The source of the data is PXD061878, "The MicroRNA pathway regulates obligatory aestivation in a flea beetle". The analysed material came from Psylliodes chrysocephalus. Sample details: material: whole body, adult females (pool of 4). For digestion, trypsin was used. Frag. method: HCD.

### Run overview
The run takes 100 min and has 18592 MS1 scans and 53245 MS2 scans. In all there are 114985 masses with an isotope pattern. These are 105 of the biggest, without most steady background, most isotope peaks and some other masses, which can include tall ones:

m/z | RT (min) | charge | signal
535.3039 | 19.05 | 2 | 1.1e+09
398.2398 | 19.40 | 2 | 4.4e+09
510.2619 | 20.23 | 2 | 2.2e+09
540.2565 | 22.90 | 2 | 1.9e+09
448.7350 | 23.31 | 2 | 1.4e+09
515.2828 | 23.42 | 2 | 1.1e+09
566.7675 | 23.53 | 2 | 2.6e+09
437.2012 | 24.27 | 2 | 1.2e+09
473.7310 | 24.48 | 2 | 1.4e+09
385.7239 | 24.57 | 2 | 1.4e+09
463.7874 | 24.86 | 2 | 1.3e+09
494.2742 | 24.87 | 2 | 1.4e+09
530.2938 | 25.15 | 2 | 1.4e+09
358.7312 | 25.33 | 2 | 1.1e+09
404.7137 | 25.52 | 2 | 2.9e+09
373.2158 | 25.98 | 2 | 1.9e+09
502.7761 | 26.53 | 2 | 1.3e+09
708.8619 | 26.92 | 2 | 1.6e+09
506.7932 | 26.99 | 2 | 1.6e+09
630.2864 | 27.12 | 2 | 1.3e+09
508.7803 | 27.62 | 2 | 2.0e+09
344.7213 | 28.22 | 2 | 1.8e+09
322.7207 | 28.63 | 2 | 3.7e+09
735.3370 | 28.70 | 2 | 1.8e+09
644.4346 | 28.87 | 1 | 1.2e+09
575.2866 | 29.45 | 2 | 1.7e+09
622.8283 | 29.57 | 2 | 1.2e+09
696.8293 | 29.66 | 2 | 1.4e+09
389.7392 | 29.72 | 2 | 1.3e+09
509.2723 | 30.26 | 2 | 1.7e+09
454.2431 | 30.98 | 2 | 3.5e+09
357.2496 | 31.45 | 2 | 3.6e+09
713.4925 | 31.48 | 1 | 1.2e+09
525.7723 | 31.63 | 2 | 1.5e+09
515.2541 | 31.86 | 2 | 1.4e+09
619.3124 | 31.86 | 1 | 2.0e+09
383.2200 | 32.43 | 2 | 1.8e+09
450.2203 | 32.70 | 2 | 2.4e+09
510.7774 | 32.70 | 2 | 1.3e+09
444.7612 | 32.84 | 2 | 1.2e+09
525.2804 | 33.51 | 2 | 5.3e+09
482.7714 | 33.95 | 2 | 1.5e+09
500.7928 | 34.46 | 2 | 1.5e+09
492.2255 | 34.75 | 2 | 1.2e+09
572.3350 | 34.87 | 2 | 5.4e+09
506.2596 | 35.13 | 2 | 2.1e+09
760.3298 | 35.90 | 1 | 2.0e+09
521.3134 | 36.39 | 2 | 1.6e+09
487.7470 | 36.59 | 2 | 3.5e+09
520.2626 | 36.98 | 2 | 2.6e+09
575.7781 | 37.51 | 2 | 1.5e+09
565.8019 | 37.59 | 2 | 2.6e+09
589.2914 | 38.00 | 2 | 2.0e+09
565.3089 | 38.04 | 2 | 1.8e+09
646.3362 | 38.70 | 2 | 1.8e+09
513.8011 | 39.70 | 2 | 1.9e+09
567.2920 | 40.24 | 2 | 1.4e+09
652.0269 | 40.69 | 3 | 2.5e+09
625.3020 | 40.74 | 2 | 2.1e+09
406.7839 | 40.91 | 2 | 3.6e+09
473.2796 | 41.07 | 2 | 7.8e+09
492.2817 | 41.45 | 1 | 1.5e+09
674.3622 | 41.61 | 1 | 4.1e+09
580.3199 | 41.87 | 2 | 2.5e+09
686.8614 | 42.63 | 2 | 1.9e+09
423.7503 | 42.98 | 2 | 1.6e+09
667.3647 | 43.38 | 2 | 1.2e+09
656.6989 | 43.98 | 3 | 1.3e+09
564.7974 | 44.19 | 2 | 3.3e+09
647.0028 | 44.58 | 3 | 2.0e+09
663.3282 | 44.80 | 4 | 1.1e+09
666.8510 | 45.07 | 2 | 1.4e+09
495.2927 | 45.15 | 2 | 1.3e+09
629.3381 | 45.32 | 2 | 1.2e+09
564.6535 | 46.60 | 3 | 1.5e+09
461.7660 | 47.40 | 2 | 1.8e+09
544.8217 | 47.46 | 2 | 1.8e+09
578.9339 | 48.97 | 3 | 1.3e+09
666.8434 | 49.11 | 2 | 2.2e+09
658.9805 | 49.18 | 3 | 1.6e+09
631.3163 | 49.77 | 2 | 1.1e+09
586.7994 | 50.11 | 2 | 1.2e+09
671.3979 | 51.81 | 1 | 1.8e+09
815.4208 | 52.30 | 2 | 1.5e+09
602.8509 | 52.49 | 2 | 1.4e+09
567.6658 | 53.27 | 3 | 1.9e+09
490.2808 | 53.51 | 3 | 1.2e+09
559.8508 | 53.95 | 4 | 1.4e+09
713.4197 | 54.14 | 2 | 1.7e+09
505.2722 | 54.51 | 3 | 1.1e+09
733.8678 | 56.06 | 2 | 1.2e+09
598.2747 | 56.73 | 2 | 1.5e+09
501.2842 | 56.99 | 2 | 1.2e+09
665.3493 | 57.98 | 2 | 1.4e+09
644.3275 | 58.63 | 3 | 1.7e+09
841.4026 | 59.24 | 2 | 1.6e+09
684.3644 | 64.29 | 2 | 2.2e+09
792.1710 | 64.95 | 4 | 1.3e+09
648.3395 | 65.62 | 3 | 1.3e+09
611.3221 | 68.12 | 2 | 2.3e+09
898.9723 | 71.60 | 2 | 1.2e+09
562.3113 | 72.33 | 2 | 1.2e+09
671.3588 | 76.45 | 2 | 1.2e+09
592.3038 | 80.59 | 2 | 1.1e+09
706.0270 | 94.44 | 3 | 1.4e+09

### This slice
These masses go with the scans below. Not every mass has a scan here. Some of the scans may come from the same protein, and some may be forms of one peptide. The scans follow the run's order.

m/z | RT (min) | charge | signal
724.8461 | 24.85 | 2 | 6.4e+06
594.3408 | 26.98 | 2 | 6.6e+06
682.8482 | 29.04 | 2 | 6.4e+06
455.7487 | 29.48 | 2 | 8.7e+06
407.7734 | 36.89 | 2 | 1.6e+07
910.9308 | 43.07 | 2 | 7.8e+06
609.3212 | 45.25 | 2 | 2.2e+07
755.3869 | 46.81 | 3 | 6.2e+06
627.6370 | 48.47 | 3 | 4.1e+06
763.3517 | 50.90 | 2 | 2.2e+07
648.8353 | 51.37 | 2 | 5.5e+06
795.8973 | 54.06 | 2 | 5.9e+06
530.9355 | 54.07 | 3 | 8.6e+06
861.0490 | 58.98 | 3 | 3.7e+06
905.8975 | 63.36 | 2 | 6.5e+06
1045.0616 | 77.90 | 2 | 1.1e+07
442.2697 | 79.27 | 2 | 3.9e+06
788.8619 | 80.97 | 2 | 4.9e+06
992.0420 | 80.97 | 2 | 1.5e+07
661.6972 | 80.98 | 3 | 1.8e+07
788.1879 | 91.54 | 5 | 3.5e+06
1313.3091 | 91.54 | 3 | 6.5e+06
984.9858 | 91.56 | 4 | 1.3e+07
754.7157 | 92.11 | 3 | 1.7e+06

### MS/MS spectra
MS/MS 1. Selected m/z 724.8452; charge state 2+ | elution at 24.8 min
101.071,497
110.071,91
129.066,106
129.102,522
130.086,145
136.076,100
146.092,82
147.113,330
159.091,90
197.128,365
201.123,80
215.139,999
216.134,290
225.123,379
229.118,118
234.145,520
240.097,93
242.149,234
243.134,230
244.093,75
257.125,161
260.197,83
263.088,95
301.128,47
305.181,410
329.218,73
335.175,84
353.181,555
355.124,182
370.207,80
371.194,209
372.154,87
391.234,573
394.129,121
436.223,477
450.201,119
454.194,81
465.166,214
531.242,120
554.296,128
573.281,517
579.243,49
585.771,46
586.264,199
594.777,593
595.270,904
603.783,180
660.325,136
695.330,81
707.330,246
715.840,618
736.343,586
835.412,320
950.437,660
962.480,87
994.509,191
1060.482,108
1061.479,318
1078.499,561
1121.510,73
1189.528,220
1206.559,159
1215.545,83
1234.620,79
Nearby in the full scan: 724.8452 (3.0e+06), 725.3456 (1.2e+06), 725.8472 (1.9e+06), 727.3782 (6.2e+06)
Call: ELQQDVYHMASK
How sure: 0.99
From: ATP-dependent 6-phosphofructokinase (PSYICH_LOCUS2601, A0A9P0CLU4)
Peak identities: imm Q = 101.071, imm H = 110.071, y1-H2O = 129.102, y1-NH3 = 130.086, imm Y = 136.076, y1 = 147.113, a2 = 215.139, y2-H2O = 216.134, b2-H2O = 225.123, y2 = 234.145, LQ internal = 242.149, b2 = 243.134, QD internal = 244.093, QQ internal = 257.125, YH internal = 301.128, y3 = 305.181, b3-H2O = 353.181, LQQ internal = 370.207, b3 = 371.194, QQD internal = 372.154, y4 = 436.223, y9-NH3²⁺ = 531.242, y5 = 573.281, y10-H2O²⁺ = 594.777, y10-NH3²⁺ = 595.270, y10²⁺ = 603.783, y11²⁺ = 660.325, b6-H2O = 695.330, precursor-H2O²⁺ = 715.840, y6 = 736.343, y7 = 835.412, y8 = 950.437, y9-H2O = 1060.482, y9-NH3 = 1061.479, y9 = 1078.499, y10-NH3 = 1189.528, y10 = 1206.559, b10 = 1215.545

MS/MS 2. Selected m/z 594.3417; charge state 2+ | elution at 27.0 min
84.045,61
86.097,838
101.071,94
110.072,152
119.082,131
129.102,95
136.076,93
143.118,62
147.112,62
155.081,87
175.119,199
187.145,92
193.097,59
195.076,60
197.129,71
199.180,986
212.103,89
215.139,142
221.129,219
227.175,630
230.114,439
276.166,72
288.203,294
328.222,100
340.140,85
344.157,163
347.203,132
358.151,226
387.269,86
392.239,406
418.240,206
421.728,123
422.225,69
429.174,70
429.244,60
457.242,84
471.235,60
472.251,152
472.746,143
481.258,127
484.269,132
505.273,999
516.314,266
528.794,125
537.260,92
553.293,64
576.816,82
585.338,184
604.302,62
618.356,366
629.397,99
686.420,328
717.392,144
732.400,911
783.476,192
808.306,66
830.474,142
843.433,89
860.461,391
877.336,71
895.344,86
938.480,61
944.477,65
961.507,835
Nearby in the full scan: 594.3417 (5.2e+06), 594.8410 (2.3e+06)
Call: LLTQNISAATR
How sure: 0.99
From: Prefoldin subunit 3 (PSYICH_LOCUS14554, A0A9P0D579)
Peak identities: imm Q-NH3 = 84.045, imm L/I = 86.097, imm Q = 101.071, y1 = 175.119, LT-CO internal = 187.145, LT-H2O internal = 197.129, a2 = 199.180, TQ-H2O internal = 212.103, LT internal = 215.139, b2 = 227.175, TQ internal = 230.114, y2 = 276.166, b3 = 328.222, TQN internal = 344.157, y3 = 347.203, y4 = 418.240, y8-H2O²⁺ = 421.728, y8-NH3²⁺ = 422.225, LTQN internal = 457.242, y9-H2O²⁺ = 472.251, y9-NH3²⁺ = 472.746, y9²⁺ = 481.258, y5 = 505.273, y10-H2O²⁺ = 528.794, b5-NH3 = 553.293, precursor-H2O²⁺ = 585.338, y6 = 618.356, y7 = 732.400, y8-NH3 = 843.433, y8 = 860.461, y9-NH3 = 944.477, y9 = 961.507

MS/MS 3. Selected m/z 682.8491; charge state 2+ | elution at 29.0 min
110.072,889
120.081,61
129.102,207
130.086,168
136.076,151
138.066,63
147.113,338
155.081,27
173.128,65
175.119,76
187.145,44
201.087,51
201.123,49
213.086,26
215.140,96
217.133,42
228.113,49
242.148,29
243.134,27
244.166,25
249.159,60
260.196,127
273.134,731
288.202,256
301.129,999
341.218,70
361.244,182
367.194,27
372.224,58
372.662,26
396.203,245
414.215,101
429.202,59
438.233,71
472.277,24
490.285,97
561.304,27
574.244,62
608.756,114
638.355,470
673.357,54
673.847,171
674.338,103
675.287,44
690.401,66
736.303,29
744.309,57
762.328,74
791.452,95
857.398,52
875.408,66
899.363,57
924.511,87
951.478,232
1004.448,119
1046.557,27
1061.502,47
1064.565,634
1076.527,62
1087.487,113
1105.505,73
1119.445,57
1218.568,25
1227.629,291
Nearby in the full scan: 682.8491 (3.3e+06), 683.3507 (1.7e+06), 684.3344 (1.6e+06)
Call: HYLC[Carbamidomethyl]TSIETLK
How sure: 0.99
From: ATP-dependent 6-phosphofructokinase (PSYICH_LOCUS2601, A0A9P0CLU4)
Peak identities: imm H = 110.072, y1-H2O = 129.102, y1-NH3 = 130.086, imm Y = 136.076, y1 = 147.113, SI-CO internal = 173.128, TL-CO internal = 187.145, SI internal = 201.123, TL internal = 215.140, IE internal = 243.134, y2 = 260.196, a2 = 273.134, b2 = 301.129, y3 = 361.244, b6-H2O²⁺ = 372.662, b3-H2O = 396.203, b3 = 414.215, b7-H2O²⁺ = 429.202, y4-H2O = 472.277, y4 = 490.285, b4 = 574.244, precursor-H2O²⁺ = 673.847, precursor-NH3²⁺ = 674.338, b5 = 675.287, y6 = 690.401, b6-H2O = 744.309, b6 = 762.328, y7 = 791.452, b7-H2O = 857.398, b7 = 875.408, y8 = 951.478, b8 = 1004.448, y9-H2O = 1046.557, y9 = 1064.565, b9-H2O = 1087.487, b9 = 1105.505, b10 = 1218.568, y10 = 1227.629

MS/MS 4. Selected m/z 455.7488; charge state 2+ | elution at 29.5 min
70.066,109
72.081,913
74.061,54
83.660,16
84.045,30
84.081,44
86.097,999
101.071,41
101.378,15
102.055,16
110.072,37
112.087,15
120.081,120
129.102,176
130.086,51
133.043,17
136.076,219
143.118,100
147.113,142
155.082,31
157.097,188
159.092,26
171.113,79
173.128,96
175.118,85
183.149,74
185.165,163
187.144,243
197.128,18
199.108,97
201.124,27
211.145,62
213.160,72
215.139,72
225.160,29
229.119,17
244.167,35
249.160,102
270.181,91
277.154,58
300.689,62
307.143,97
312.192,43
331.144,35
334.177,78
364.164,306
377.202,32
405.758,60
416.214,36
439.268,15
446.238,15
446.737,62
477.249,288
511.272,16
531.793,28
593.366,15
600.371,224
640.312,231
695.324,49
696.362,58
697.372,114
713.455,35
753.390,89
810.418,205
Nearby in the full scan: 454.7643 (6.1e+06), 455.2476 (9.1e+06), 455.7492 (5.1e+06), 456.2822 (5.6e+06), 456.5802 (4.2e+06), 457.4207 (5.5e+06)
Call: VGLYLGC[Carbamidomethyl]K selected as M+1
How sure: 0.99
From: ATP-dependent 6-phosphofructokinase (PSYICH_LOCUS2601, A0A9P0CLU4)
Peak identities: imm V = 72.081, imm K-NH3 = 84.081, imm L/I = 86.097, a2 = 129.102, y1-NH3 = 130.086, imm C(cam) = 133.043, imm Y = 136.076, GL-CO internal = 143.118, y1 = 147.113, b2 = 157.097, GL internal = 171.113, LY-CO internal = 249.160, b3 = 270.181, LY internal = 277.154, y2 = 307.143, LGC[Carbamidomethyl] internal = 331.144, GLY internal = 334.177, y3 = 364.164, y6²⁺ = 377.202, precursor-H2O²⁺ = 446.238, precursor-NH3²⁺ = 446.737, y4 = 477.249, y5 = 640.312, y6 = 753.390, y7 = 810.418

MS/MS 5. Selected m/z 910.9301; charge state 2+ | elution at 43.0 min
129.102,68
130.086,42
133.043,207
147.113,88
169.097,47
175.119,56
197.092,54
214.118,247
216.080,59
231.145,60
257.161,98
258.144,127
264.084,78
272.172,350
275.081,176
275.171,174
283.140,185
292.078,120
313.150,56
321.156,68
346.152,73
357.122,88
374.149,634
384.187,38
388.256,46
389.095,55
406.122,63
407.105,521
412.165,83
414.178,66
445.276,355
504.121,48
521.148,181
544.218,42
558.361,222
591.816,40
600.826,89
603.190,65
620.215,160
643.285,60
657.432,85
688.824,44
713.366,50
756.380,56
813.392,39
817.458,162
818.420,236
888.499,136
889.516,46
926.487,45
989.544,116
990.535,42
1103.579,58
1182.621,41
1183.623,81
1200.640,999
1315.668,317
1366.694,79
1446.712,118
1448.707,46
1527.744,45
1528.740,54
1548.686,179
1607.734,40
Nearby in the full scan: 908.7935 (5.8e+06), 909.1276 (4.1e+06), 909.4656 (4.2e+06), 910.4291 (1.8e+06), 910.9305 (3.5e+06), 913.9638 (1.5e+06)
Call: VNC[Carbamidomethyl]MDPNTAC[Carbamidomethyl]VLGIQK selected as M+1
How sure: 0.99
From: ATP-dependent 6-phosphofructokinase (PSYICH_LOCUS2601, A0A9P0CLU4)
Peak identities: y1-H2O = 129.102, y1-NH3 = 130.086, imm C(cam) = 133.043, y1 = 147.113, b2-NH3 = 197.092, b2 = 214.118, y2-H2O = 257.161, y2-NH3 = 258.144, C[Carbamidomethyl]M-CO internal = 264.084, NC[Carbamidomethyl] internal = 275.081, y2 = 275.171, C[Carbamidomethyl]M internal = 292.078, PNT internal = 313.150, a3 = 346.152, b3-NH3 = 357.122, b3 = 374.149, PNTA internal = 384.187, y3 = 388.256, NC[Carbamidomethyl]M internal = 406.122, C[Carbamidomethyl]MD internal = 407.105, y4 = 445.276, NC[Carbamidomethyl]MD internal = 521.148, PNTAC[Carbamidomethyl] internal = 544.218, y5 = 558.361, y11-H2O²⁺ = 591.816, y11²⁺ = 600.826, b5-NH3 = 603.190, b5 = 620.215, PNTAC[Carbamidomethyl]V internal = 643.285, y6 = 657.432, y7 = 817.458, y8 = 888.499, y9 = 989.544, y10 = 1103.579, y11-H2O = 1182.621, y11-NH3 = 1183.623, y11 = 1200.640, y12 = 1315.668, y13 = 1446.712

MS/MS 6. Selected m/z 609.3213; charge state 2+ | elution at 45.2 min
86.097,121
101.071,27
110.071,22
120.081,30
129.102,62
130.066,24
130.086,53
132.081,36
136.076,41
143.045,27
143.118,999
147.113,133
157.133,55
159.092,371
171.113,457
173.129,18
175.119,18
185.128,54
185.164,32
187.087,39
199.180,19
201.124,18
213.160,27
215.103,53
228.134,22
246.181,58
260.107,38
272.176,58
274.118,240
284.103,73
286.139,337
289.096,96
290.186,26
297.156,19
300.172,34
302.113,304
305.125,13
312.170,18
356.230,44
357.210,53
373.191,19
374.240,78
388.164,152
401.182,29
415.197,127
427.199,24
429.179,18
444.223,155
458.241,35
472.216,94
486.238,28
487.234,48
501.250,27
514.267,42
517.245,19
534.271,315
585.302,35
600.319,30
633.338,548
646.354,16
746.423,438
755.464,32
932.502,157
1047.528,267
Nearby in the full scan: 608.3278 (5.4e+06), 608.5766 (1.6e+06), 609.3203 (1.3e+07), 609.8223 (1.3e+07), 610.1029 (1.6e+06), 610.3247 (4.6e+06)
Call: AVDWIVC[Carbamidomethyl]QVK
How sure: 0.99
From: ATP-dependent 6-phosphofructokinase (PSYICH_LOCUS2601, A0A9P0CLU4)
Peak identities: imm L/I = 86.097, imm Q = 101.071, y1-H2O = 129.102, y1-NH3 = 130.086, a2 = 143.118, y1 = 147.113, imm W = 159.092, b2 = 171.113, IV-CO internal = 185.164, IV internal = 213.160, VD internal = 215.103, QV internal = 228.134, y2 = 246.181, VC[Carbamidomethyl] internal = 260.107, WI-CO internal = 272.176, DW-CO internal = 274.118, b3 = 286.139, C[Carbamidomethyl]Q internal = 289.096, WI internal = 300.172, DW internal = 302.113, y3-H2O = 356.230, y3-NH3 = 357.210, IVC[Carbamidomethyl] internal = 373.191, y3 = 374.240, VC[Carbamidomethyl]Q internal = 388.164, VDW internal = 401.182, DWI internal = 415.197, a4 = 444.223, y7-NH3²⁺ = 458.241, b4 = 472.216, VC[Carbamidomethyl]QV internal = 487.234, IVC[Carbamidomethyl]Q internal = 501.250, VDWI internal = 514.267, y4-NH3 = 517.245, y4 = 534.271, b5 = 585.302, precursor-H2O²⁺ = 600.319, y5 = 633.338, y6 = 746.423, y7 = 932.502, y8 = 1047.528

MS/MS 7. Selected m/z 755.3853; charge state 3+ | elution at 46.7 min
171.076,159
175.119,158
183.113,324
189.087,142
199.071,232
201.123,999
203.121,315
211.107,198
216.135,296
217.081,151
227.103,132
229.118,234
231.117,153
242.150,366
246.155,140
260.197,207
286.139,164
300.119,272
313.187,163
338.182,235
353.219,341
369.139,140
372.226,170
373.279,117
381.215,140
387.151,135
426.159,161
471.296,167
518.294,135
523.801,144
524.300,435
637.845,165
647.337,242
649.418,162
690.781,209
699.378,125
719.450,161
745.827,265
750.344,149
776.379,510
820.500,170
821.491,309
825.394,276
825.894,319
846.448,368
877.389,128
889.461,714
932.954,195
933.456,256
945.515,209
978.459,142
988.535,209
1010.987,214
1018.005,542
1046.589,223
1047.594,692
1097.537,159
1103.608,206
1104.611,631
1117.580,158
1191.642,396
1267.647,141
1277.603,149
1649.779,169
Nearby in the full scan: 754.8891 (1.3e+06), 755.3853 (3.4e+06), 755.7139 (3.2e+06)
Call: EVGISKPQFC[Carbamidomethyl]EVLEENTGVK selected as M+1
How sure: 0.99
From: Fibrinogen C-terminal domain-containing protein (PSYICH_LOCUS8608, A0A9P0GAR7)
Peak identities: a2 = 201.123, b2-H2O = 211.107, b2 = 229.118, b3 = 286.139, SKP internal = 313.187, b4-H2O = 381.215, y5 = 518.294, y6 = 647.337, y7 = 776.379, y14²⁺ = 825.394, y14²⁺+i = 825.894, y8 = 889.461, y16²⁺ = 932.954, y16²⁺+i = 933.456, y9 = 988.535, y18²⁺ = 1018.005, y10 = 1117.580, y11 = 1277.603, y14 = 1649.779

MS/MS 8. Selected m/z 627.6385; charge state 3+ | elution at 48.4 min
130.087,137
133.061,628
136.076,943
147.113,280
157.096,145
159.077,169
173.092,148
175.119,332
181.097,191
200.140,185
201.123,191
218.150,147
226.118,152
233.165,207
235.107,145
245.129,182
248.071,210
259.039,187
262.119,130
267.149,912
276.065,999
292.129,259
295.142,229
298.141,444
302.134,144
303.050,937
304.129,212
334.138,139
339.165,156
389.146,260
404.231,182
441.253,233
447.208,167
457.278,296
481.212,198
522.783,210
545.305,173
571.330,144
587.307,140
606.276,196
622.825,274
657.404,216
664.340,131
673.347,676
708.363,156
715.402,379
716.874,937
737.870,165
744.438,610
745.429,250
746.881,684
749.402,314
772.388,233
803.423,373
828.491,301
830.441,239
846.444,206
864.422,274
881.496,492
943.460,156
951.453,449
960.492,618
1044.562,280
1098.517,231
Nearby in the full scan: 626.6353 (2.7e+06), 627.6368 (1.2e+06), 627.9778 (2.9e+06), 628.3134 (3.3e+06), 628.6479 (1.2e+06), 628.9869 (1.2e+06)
Call: DC[Carbamidomethyl]LFTAEYHSGQLALR
How sure: 0.99
From: Fascin-like domain-containing protein (PSYICH_LOCUS8460, A0A9P0CY89)
Peak identities: imm Y = 136.076, y1 = 175.119, a2 = 248.071, b2 = 276.065, TAE internal = 302.134, b3 = 389.146, y8²⁺ = 441.253, y9²⁺ = 522.783, y10²⁺ = 587.307, y11²⁺ = 622.825, y6 = 657.404, y12-H2O²⁺ = 664.340, y12²⁺ = 673.347, y13-H2O²⁺ = 737.870, y7 = 744.438, y13²⁺ = 746.881, y14²⁺ = 803.423, y8 = 881.496, y9 = 1044.562

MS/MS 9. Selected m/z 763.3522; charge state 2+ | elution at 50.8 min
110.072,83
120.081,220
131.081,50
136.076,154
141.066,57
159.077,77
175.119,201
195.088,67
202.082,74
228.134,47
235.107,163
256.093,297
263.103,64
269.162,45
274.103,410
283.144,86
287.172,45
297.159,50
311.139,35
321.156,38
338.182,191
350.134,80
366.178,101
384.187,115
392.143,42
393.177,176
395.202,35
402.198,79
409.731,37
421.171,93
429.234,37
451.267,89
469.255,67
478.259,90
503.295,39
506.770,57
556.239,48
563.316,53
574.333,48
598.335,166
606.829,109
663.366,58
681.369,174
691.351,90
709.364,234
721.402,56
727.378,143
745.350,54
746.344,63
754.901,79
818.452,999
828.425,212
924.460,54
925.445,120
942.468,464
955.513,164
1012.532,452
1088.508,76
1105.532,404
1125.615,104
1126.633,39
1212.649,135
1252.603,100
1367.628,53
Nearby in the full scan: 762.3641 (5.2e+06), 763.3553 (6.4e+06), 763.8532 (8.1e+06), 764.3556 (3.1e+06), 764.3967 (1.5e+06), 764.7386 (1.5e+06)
Call: ASDFYNTEFIYR
How sure: 0.99
From: ATP-dependent 6-phosphofructokinase (PSYICH_LOCUS2601, A0A9P0CLU4)
Peak identities: imm F = 120.081, a2 = 131.081, imm Y = 136.076, b2-H2O = 141.066, b2 = 159.077, y1 = 175.119, DF-CO internal = 235.107, b3-H2O = 256.093, DF internal = 263.103, b3 = 274.103, FY-CO internal = 283.144, FY internal = 311.139, y2-NH3 = 321.156, y2 = 338.182, SDF internal = 350.134, a4 = 393.177, b4 = 421.171, y3 = 451.267, y4 = 598.335, y5-H2O = 709.364, y5 = 727.378, y6 = 828.425, y7-H2O = 924.460, y7-NH3 = 925.445, y7 = 942.468, y8-NH3 = 1088.508, y8 = 1105.532, y9 = 1252.603, y10 = 1367.628

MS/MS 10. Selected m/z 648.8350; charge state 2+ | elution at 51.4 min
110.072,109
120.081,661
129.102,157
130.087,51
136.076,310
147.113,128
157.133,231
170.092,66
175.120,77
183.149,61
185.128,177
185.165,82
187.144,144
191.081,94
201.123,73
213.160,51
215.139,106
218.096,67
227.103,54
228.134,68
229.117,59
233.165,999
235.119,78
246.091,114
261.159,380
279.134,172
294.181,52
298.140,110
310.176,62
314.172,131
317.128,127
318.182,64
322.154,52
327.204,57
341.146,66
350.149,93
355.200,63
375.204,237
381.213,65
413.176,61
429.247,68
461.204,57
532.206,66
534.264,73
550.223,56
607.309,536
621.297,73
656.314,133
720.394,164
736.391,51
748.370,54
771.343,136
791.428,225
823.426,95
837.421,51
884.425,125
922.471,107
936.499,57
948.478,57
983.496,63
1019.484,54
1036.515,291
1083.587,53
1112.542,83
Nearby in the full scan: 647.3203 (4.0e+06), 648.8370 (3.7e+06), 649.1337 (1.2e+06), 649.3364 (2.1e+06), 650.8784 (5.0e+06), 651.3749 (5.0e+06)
Call: FINMALPEAYK
How sure: 0.99
From: Fibrinogen C-terminal domain-containing protein (PSYICH_LOCUS8608, A0A9P0GAR7)
Peak identities: imm F = 120.081, y1-H2O = 129.102, y1-NH3 = 130.087, imm Y = 136.076, y1 = 147.113, AL-CO internal = 157.133, AL internal = 185.128, NM-CO internal = 218.096, PE internal = 227.103, IN internal = 228.134, a2 = 233.165, NM internal = 246.091, b2 = 261.159, PEA internal = 298.140, y2 = 310.176, NMA internal = 317.128, b3 = 375.204, y3 = 381.213, PEAY internal = 461.204, y5 = 607.309, y6 = 720.394, y7 = 791.428, y8 = 922.471, y9-NH3 = 1019.484, y9 = 1036.515

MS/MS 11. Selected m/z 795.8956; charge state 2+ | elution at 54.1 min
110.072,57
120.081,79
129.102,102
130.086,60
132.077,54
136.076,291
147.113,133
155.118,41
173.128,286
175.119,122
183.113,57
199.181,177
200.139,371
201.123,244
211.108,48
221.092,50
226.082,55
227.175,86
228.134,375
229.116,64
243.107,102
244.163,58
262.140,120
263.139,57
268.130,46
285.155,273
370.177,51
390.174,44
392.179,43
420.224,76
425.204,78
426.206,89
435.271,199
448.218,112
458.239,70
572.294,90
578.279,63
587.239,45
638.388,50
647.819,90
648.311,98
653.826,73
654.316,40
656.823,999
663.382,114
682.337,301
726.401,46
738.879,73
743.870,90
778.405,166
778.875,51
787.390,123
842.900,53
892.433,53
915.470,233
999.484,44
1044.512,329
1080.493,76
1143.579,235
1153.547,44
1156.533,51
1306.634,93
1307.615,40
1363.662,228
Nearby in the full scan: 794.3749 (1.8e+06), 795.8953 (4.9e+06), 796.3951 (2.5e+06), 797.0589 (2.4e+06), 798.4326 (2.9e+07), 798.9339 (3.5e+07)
Call: NLGYVEHDLDFLR
How sure: 0.90
From: Prefoldin subunit 3 (PSYICH_LOCUS14554, A0A9P0D579)
Peak identities: imm H = 110.072, imm F = 120.081, imm Y = 136.076, y1 = 175.119, a2 = 200.139, VE-CO internal = 201.123, b2-NH3 = 211.108, GY internal = 221.092, b2 = 228.134, VE internal = 229.116, YV internal = 263.139, b3-NH3 = 268.130, b3 = 285.155, YVE internal = 392.179, a4 = 420.224, y3 = 435.271, b4 = 448.218, y7²⁺ = 458.239, y9²⁺ = 572.294, y10²⁺ = 653.826, y5 = 663.382, y11²⁺ = 682.337, y12²⁺ = 738.879, y6 = 778.405, precursor-NH3²⁺ = 787.390, y7 = 915.470, y8 = 1044.512, y9 = 1143.579, b10 = 1156.533, y10 = 1306.634, y11 = 1363.662

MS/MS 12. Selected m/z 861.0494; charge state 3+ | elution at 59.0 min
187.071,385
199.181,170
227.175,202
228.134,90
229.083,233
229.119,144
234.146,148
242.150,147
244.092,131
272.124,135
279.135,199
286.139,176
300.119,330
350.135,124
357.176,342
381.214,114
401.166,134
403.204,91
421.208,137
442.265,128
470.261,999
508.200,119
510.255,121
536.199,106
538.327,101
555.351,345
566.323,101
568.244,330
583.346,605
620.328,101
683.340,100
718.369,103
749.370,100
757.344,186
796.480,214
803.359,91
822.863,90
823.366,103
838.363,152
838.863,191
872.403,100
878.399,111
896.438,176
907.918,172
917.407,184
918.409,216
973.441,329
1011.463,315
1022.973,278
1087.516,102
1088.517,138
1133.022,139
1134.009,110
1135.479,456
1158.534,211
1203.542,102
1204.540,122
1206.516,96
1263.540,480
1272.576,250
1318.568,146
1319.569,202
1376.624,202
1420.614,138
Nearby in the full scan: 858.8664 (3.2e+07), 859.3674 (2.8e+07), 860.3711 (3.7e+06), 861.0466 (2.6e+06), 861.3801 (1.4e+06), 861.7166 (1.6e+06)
Call: GEEGYVMAVMHIGAPC[Carbamidomethyl]C[Carbamidomethyl]GMNAAVR selected as M+1
How sure: 0.99
From: ATP-dependent 6-phosphofructokinase (PSYICH_LOCUS2601, A0A9P0CLU4)
Peak identities: b2 = 187.071, IGA internal = 242.150, EGY internal = 350.135, b5 = 536.199, y10²⁺ = 568.244, y7 = 718.369, y14²⁺ = 757.344, y15²⁺ = 822.863, y15²⁺+i = 823.366, y16²⁺ = 872.403, y8 = 878.399, y17²⁺ = 907.918, b9-H2O = 918.409, y18²⁺ = 973.441, y19²⁺ = 1022.973, y21²⁺ = 1133.022, y10 = 1135.479, y11 = 1206.516, y12 = 1263.540, y13 = 1376.624

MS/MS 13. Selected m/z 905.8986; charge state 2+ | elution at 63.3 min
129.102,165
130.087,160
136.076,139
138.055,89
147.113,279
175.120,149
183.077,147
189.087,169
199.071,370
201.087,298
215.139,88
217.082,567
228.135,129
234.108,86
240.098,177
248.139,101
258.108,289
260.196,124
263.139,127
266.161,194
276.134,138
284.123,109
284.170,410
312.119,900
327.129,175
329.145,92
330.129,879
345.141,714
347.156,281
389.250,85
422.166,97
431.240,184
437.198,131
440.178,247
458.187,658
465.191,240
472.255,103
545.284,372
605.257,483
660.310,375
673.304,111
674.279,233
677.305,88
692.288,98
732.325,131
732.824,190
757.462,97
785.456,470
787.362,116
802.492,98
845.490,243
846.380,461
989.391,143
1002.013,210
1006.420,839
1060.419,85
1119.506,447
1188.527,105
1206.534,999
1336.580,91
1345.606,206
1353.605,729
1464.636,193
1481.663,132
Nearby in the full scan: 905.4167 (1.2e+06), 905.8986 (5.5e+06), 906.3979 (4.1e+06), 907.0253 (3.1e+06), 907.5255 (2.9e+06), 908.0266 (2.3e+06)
Call: [Acetyl]-ASEQFSLC[Carbamidomethyl]WDNFHK
How sure: 0.99
From: BTB domain-containing protein (PSYICH_LOCUS3740, A0A9P0G579)
Peak identities: y1-H2O = 129.102, y1-NH3 = 130.087, y1 = 147.113, b2-H2O = 183.077, SE-CO internal = 189.087, SE-H2O internal = 199.071, b2 = 201.087, SE internal = 217.082, EQ-H2O internal = 240.098, QF-CO internal = 248.139, EQ internal = 258.108, y2-H2O = 266.161, QF internal = 276.134, y2 = 284.170, b3-H2O = 312.119, SEQ-H2O internal = 327.129, b3 = 330.129, SEQ internal = 345.141, y3 = 431.240, b4-H2O = 440.178, b4 = 458.187, y4 = 545.284, b5 = 605.257, y5 = 660.310, b6-H2O = 674.279, y10²⁺ = 677.305, b6 = 692.288, y11-H2O²⁺ = 732.325, y11-NH3²⁺ = 732.824, b7-H2O = 787.362, y7-NH3 = 989.391, y7 = 1006.420, y8 = 1119.506, y9-H2O = 1188.527, y9 = 1206.534, y10-NH3 = 1336.580, y10 = 1353.605, y11-NH3 = 1464.636, y11 = 1481.663

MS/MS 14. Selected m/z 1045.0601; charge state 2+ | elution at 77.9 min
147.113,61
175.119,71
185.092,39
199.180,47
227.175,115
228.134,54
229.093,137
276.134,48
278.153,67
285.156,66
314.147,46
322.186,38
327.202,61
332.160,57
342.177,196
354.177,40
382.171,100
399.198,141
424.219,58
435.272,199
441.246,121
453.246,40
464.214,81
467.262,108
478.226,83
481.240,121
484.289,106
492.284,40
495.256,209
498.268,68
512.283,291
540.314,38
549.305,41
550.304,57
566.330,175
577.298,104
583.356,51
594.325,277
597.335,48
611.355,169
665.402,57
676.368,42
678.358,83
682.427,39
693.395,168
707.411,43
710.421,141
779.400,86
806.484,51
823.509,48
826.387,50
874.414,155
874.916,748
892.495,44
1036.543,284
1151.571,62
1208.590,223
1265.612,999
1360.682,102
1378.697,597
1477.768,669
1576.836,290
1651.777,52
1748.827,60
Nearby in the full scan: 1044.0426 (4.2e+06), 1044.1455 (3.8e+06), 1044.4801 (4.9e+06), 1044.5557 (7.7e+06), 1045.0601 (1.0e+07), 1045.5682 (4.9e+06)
Call: GINNLVVIGGDGSLTGADLFR selected as M+1
How sure: 0.99
From: ATP-dependent 6-phosphofructokinase (PSYICH_LOCUS2601, A0A9P0CLU4)
Peak identities: y1 = 175.119, IN internal = 228.134, NN internal = 229.093, b3 = 285.156, y2 = 322.186, NLV internal = 327.202, INN internal = 342.177, b4-NH3 = 382.171, b4 = 399.198, y3 = 435.272, NNLV internal = 441.246, a5 = 484.289, b5-NH3 = 495.256, b5 = 512.283, y4 = 550.304, a6 = 583.356, b6-NH3 = 594.325, b6 = 611.355, y6 = 678.358, a7 = 682.427, b7-NH3 = 693.395, b7 = 710.421, y7 = 779.400, b8-NH3 = 806.484, b8 = 823.509, y8 = 892.495, y10 = 1036.543, y11 = 1151.571, y12 = 1208.590, y13 = 1265.612, y14-H2O = 1360.682, y14 = 1378.697, y15 = 1477.768, y16 = 1576.836

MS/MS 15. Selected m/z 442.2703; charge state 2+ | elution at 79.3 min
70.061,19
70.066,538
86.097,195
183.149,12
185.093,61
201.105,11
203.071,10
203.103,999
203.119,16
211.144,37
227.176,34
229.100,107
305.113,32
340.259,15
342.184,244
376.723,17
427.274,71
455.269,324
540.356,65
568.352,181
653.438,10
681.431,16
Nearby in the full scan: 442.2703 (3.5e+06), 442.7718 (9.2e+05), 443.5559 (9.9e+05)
Call: IPMILIPS
How sure: 0.98
From: ATP-dependent 6-phosphofructokinase (PSYICH_LOCUS2601, A0A9P0CLU4)
Peak identities: imm P = 70.066, imm L/I = 86.097, a2 = 183.149, y2-H2O = 185.093, PM-CO internal = 201.105, y2 = 203.103, b2 = 211.144, IL internal = 227.176, PM internal = 229.100, ILI internal = 340.259, b3 = 342.184, a4 = 427.274, b4 = 455.269, a5 = 540.356, b5 = 568.352, a6 = 653.438, b6 = 681.431

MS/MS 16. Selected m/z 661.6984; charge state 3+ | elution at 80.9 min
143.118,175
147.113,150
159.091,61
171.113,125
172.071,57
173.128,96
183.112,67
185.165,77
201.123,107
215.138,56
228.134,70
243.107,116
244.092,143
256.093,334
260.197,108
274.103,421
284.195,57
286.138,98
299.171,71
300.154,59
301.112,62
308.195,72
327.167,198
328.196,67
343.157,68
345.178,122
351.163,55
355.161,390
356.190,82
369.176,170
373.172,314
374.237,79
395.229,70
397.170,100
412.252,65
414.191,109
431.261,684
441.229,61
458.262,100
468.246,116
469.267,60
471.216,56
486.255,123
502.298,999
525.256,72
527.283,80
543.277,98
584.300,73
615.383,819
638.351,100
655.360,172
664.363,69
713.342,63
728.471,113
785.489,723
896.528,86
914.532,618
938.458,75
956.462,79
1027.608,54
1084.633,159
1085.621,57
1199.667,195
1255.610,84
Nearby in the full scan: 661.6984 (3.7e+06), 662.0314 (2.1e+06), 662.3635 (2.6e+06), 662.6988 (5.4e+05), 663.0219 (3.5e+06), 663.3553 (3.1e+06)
Call: GDTVLGIQDGIEGLLAGNIK
How sure: 0.99
From: ATP-dependent 6-phosphofructokinase (PSYICH_LOCUS2601, A0A9P0CLU4)
Peak identities: LG-CO internal = 143.118, y1 = 147.113, LG internal = 171.113, GN internal = 172.071, TV-CO internal = 173.128, TV-H2O internal = 183.112, TV internal = 201.123, NI internal = 228.134, AGN internal = 243.107, QD internal = 244.092, b3-H2O = 256.093, y2 = 260.197, b3 = 274.103, LGI internal = 284.195, DGI internal = 286.138, GIQ internal = 299.171, GIE internal = 300.154, QDG internal = 301.112, y6²⁺ = 308.195, a4 = 345.178, b4-H2O = 355.161, LAGN internal = 356.190, b4 = 373.172, y3 = 374.237, LGIQ internal = 412.252, y4 = 431.261, a5 = 458.262, b5-H2O = 468.246, b5 = 486.255, y5 = 502.298, b6 = 543.277, y6 = 615.383, b7-H2O = 638.351, y13-H2O²⁺ = 655.360, y13²⁺ = 664.363, y7 = 728.471, y8 = 785.489, y9-H2O = 896.528, y9 = 914.532, b10-H2O = 938.458, b10 = 956.462, y10 = 1027.608, y11 = 1084.633, y12 = 1199.667, b13 = 1255.610

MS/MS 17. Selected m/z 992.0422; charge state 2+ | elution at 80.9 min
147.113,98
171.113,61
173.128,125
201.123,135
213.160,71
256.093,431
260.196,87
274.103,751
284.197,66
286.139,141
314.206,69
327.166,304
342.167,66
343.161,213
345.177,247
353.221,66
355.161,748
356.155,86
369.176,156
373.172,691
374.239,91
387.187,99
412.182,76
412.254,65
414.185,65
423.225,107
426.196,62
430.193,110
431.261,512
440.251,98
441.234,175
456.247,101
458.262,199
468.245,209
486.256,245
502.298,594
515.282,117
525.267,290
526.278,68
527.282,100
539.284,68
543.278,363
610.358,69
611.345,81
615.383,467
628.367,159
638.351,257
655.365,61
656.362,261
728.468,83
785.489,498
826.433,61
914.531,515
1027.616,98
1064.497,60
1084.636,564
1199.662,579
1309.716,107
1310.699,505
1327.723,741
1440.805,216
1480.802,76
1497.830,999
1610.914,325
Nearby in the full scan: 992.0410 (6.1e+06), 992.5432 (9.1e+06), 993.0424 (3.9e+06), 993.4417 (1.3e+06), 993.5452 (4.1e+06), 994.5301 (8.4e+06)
Same neutral mass as scan 16, at another charge and at about the same time. The peaks in common include scan 16's y5, y6, y7, y8, y9, y10, y11 and y12.
Call: GDTVLGIQDGIEGLLAGNIK
How sure: 0.99
From: ATP-dependent 6-phosphofructokinase (PSYICH_LOCUS2601, A0A9P0CLU4)
Peak identities: y1 = 147.113, LG internal = 171.113, TV-CO internal = 173.128, TV internal = 201.123, VL internal = 213.160, b3-H2O = 256.093, y2 = 260.196, b3 = 274.103, LGI internal = 284.197, DGI internal = 286.139, TVL internal = 314.206, a4 = 345.177, b4-H2O = 355.161, b4 = 373.172, y3 = 374.239, LGIQ internal = 412.254, y4 = 431.261, a5 = 458.262, b5-H2O = 468.245, b5 = 486.256, y5 = 502.298, a6 = 515.282, b6-H2O = 525.267, b6 = 543.278, y6 = 615.383, a7 = 628.367, b7-H2O = 638.351, y13-H2O²⁺ = 655.365, b7 = 656.362, y7 = 728.468, y8 = 785.489, y9 = 914.531, y10 = 1027.616, y11 = 1084.636, y12 = 1199.662, y13-H2O = 1309.716, y13-NH3 = 1310.699, y13 = 1327.723, y14 = 1440.805, y15-NH3 = 1480.802, y15 = 1497.830, y16 = 1610.914

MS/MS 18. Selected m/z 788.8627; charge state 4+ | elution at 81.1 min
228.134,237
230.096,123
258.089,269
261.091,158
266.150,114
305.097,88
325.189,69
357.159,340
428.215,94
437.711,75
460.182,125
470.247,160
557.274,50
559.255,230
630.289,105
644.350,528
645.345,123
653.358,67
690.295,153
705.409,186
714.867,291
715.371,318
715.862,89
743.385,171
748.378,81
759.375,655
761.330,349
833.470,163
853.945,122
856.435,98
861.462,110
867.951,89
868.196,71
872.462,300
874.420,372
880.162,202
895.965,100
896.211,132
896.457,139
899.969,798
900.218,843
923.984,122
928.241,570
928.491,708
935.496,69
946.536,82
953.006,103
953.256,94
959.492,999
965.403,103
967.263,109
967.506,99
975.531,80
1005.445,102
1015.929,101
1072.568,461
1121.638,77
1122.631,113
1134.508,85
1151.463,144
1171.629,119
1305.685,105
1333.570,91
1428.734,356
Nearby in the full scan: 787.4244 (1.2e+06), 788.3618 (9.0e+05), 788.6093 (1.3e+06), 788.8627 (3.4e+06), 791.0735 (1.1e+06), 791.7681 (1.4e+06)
Call: MGAEAVMALMEADDSAEPC[Carbamidomethyl]VISLDGNQAVR selected as M+2
How sure: 0.90
From: ATP-dependent 6-phosphofructokinase (PSYICH_LOCUS2601, A0A9P0CLU4)
Peak identities: PC[Carbamidomethyl]V internal = 357.159, y8-NH3²⁺ = 428.215, b5 = 460.182, PC[Carbamidomethyl]VI internal = 470.247, PC[Carbamidomethyl]VIS internal = 557.274, b6 = 559.255, y6 = 644.350, b7 = 690.295, y13²⁺ = 714.867, y13²⁺+i = 715.371, y7 = 759.375, b8 = 761.330, y8 = 872.462, b9 = 874.420, y9 = 959.492, b10 = 1005.445, y10 = 1072.568, b11 = 1134.508, y11 = 1171.629, y13 = 1428.734

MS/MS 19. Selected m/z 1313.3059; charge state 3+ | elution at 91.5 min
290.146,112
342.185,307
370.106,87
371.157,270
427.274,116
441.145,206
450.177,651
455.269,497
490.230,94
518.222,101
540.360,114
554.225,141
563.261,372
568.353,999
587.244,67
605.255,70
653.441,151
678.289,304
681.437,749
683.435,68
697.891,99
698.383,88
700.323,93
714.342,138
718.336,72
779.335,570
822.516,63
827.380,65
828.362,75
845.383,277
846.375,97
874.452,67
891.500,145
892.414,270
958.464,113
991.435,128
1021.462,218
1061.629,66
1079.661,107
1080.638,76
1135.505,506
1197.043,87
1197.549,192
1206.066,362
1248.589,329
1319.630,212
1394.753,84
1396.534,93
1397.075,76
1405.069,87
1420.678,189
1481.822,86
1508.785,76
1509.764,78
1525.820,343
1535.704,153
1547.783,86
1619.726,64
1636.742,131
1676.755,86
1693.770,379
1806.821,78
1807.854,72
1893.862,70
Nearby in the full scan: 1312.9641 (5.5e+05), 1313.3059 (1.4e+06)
Call: IPMILIPSTISNNMPGTDFSLGTDTALNEITDIC[Carbamidomethyl]DR selected as M+2
How sure: 0.90
Alternative assignments: IPMILIPSTISNN[Deamidated]MPGTDFSLGTDTALNEITDIC[Carbamidomethyl]DR selected as M+1 (prob. 0.05)
From: ATP-dependent 6-phosphofructokinase (PSYICH_LOCUS2601, A0A9P0CLU4)
Peak identities under the best match: y2 = 290.146, b3 = 342.185, PGTD internal = 371.157, a4 = 427.274, y3 = 450.177, b4 = 455.269, PGTDF internal = 518.222, a5 = 540.360, y4 = 563.261, b5 = 568.353, PGTDFS internal = 605.255, a6 = 653.441, y5 = 678.289, b6 = 681.437, y6 = 779.335, y7 = 892.414, y8 = 1021.462, b10 = 1079.661, y9 = 1135.505, y22-H2O²⁺ = 1197.043, y22-NH3²⁺ = 1197.549, y22²⁺ = 1206.066, y10 = 1248.589, y11 = 1319.630, y12 = 1420.678, b14-NH3 = 1508.785, b14 = 1525.820, y13 = 1535.704, y14-NH3 = 1619.726, y14 = 1636.742, y15-NH3 = 1676.755, y15 = 1693.770

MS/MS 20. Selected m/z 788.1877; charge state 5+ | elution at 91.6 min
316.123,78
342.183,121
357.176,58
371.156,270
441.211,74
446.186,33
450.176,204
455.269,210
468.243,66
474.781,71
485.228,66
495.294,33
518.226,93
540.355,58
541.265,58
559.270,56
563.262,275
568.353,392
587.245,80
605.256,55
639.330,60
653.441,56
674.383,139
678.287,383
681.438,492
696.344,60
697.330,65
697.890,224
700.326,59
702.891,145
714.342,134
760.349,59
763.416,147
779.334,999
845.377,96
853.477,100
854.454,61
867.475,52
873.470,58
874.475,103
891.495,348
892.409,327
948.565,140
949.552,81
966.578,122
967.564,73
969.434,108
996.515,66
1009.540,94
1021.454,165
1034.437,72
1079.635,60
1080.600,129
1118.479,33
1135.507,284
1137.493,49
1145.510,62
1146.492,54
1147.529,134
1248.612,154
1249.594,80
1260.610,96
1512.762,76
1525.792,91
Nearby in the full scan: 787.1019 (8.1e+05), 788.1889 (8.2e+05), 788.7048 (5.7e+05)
Call: IPMILIPSTISNNMPGTDFSLGTDTALNEITDIC[Carbamidomethyl]DR selected as M+1
How sure: 0.90
From: ATP-dependent 6-phosphofructokinase (PSYICH_LOCUS2601, A0A9P0CLU4)
Peak identities: SNN internal = 316.123, b3 = 342.183, LNE internal = 357.176, PGTD internal = 371.156, y3 = 450.176, b4 = 455.269, PGTDF internal = 518.226, a5 = 540.355, y4 = 563.262, b5 = 568.353, PGTDFS internal = 605.256, a6 = 653.441, y5 = 678.287, b6 = 681.438, y6 = 779.334, y7 = 892.409, b9-H2O = 948.565, b9 = 966.578, y8 = 1021.454, b10 = 1079.635, y9-NH3 = 1118.479, y9 = 1135.507, b14 = 1525.792

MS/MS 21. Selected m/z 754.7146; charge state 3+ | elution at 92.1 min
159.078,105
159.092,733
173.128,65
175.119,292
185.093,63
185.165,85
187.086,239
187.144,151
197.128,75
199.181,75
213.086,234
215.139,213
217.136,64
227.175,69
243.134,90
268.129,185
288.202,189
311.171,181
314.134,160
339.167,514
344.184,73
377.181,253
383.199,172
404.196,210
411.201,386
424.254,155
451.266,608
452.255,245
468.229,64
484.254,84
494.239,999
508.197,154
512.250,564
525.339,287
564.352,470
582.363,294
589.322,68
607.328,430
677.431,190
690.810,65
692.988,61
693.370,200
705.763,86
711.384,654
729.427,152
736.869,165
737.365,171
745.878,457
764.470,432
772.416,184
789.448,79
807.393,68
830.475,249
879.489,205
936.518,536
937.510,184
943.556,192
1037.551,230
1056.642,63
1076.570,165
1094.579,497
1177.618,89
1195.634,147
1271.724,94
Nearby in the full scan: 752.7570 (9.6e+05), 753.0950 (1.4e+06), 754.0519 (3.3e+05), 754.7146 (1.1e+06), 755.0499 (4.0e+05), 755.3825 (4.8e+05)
Call: [Gln->pyro-Glu]-QIWTLEPDTTGTGDSLIYLR
How sure: 0.99
From: Fascin-like domain-containing protein (PSYICH_LOCUS8460, A0A9P0CY89)
Peak identities: TG internal = 159.078, imm W = 159.092, y1 = 175.119, PD-CO internal = 185.093, TL-CO internal = 187.144, a2 = 197.128, LI-CO internal = 199.181, PD internal = 213.086, TL internal = 215.139, LI internal = 227.175, LE internal = 243.134, y2 = 288.202, PDT internal = 314.134, TLE internal = 344.184, b3 = 411.201, y3 = 451.266, a4 = 484.254, b4-H2O = 494.239, b4 = 512.250, y4 = 564.352, y11-H2O²⁺ = 589.322, b5-H2O = 607.328, y5 = 677.431, b6-NH3 = 737.365, y14-H2O²⁺ = 745.878, y6 = 764.470, y7 = 879.489, y8 = 936.518, y9 = 1037.551, y10-H2O = 1076.570, y10 = 1094.579, y11-H2O = 1177.618, y11 = 1195.634

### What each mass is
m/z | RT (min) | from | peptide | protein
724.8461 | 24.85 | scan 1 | ELQQDVYHMASK | ATP-dependent 6-phosphofructokinase (A0A9P0CLU4)
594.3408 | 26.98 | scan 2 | LLTQNISAATR | Prefoldin subunit 3 (A0A9P0D579)
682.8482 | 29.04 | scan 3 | HYLC[Carbamidomethyl]TSIETLK | ATP-dependent 6-phosphofructokinase (A0A9P0CLU4)
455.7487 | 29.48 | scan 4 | VGLYLGC[Carbamidomethyl]K selected as M+1 | ATP-dependent 6-phosphofructokinase (A0A9P0CLU4)
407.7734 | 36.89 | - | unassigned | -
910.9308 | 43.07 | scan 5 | VNC[Carbamidomethyl]MDPNTAC[Carbamidomethyl]VLGIQK selected as M+1 | ATP-dependent 6-phosphofructokinase (A0A9P0CLU4)
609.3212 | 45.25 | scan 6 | AVDWIVC[Carbamidomethyl]QVK | ATP-dependent 6-phosphofructokinase (A0A9P0CLU4)
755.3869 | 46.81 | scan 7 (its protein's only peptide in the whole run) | EVGISKPQFC[Carbamidomethyl]EVLEENTGVK selected as M+1 | Fibrinogen C-terminal domain-containing protein (A0A9P0GAR7) (rests on one peptide)
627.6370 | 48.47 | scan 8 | DC[Carbamidomethyl]LFTAEYHSGQLALR | Fascin-like domain-containing protein (A0A9P0CY89)
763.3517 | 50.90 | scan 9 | ASDFYNTEFIYR | ATP-dependent 6-phosphofructokinase (A0A9P0CLU4)
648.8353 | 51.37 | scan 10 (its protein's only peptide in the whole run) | FINMALPEAYK | Fibrinogen C-terminal domain-containing protein (A0A9P0GAR7) (rests on one peptide)
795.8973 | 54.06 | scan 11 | NLGYVEHDLDFLR | Prefoldin subunit 3 (A0A9P0D579)
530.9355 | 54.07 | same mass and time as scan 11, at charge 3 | NLGYVEHDLDFLR | Prefoldin subunit 3 (A0A9P0D579)
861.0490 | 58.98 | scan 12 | GEEGYVMAVMHIGAPC[Carbamidomethyl]C[Carbamidomethyl]GMNAAVR selected as M+1 | ATP-dependent 6-phosphofructokinase (A0A9P0CLU4)
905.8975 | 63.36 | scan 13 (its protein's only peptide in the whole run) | [Acetyl]-ASEQFSLC[Carbamidomethyl]WDNFHK | BTB domain-containing protein (A0A9P0G579) (rests on one peptide)
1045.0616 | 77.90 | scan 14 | GINNLVVIGGDGSLTGADLFR selected as M+1 | ATP-dependent 6-phosphofructokinase (A0A9P0CLU4)
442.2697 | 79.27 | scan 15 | IPMILIPS | ATP-dependent 6-phosphofructokinase (A0A9P0CLU4)
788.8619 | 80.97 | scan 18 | MGAEAVMALMEADDSAEPC[Carbamidomethyl]VISLDGNQAVR selected as M+2 | ATP-dependent 6-phosphofructokinase (A0A9P0CLU4)
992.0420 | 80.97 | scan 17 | GDTVLGIQDGIEGLLAGNIK | ATP-dependent 6-phosphofructokinase (A0A9P0CLU4)
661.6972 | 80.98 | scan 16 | GDTVLGIQDGIEGLLAGNIK | ATP-dependent 6-phosphofructokinase (A0A9P0CLU4)
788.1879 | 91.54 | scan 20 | IPMILIPSTISNNMPGTDFSLGTDTALNEITDIC[Carbamidomethyl]DR selected as M+1 | ATP-dependent 6-phosphofructokinase (A0A9P0CLU4)
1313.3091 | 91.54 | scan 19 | IPMILIPSTISNNMPGTDFSLGTDTALNEITDIC[Carbamidomethyl]DR selected as M+2 | ATP-dependent 6-phosphofructokinase (A0A9P0CLU4)
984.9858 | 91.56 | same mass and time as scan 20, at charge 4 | IPMILIPSTISNNMPGTDFSLGTDTALNEITDIC[Carbamidomethyl]DR selected as M+1 | ATP-dependent 6-phosphofructokinase (A0A9P0CLU4)
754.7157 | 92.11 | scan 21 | [Gln->pyro-Glu]-QIWTLEPDTTGTGDSLIYLR | Fascin-like domain-containing protein (A0A9P0CY89)

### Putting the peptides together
- Scans 1, 3, 4, 5, 6, 9, 12, 14, 15, 16, 17, 18, 19 and 20: 12 peptides of ATP-dependent 6-phosphofructokinase (PSYICH_LOCUS2601, A0A9P0CLU4). These scans cover residues 46-53, 115-135, 322-351, 411-434, 444-463, 534-569, 618-629, 645-656, 697-706, 715-730 and 732-742 of its 825 residues.
- Scans 2 and 11: 2 peptides of Prefoldin subunit 3 (PSYICH_LOCUS14554, A0A9P0D579). These scans cover residues 135-158 of its 189 residues.
- Scans 7 and 10: 2 peptides of Fibrinogen C-terminal domain-containing protein (PSYICH_LOCUS8608, A0A9P0GAR7). These scans cover residues 156-175 and 357-367 of its 395 residues.
- Scans 8 and 21: 2 peptides of Fascin-like domain-containing protein (PSYICH_LOCUS8460, A0A9P0CY89). These scans cover residues 60-79 and 229-244 of its 516 residues.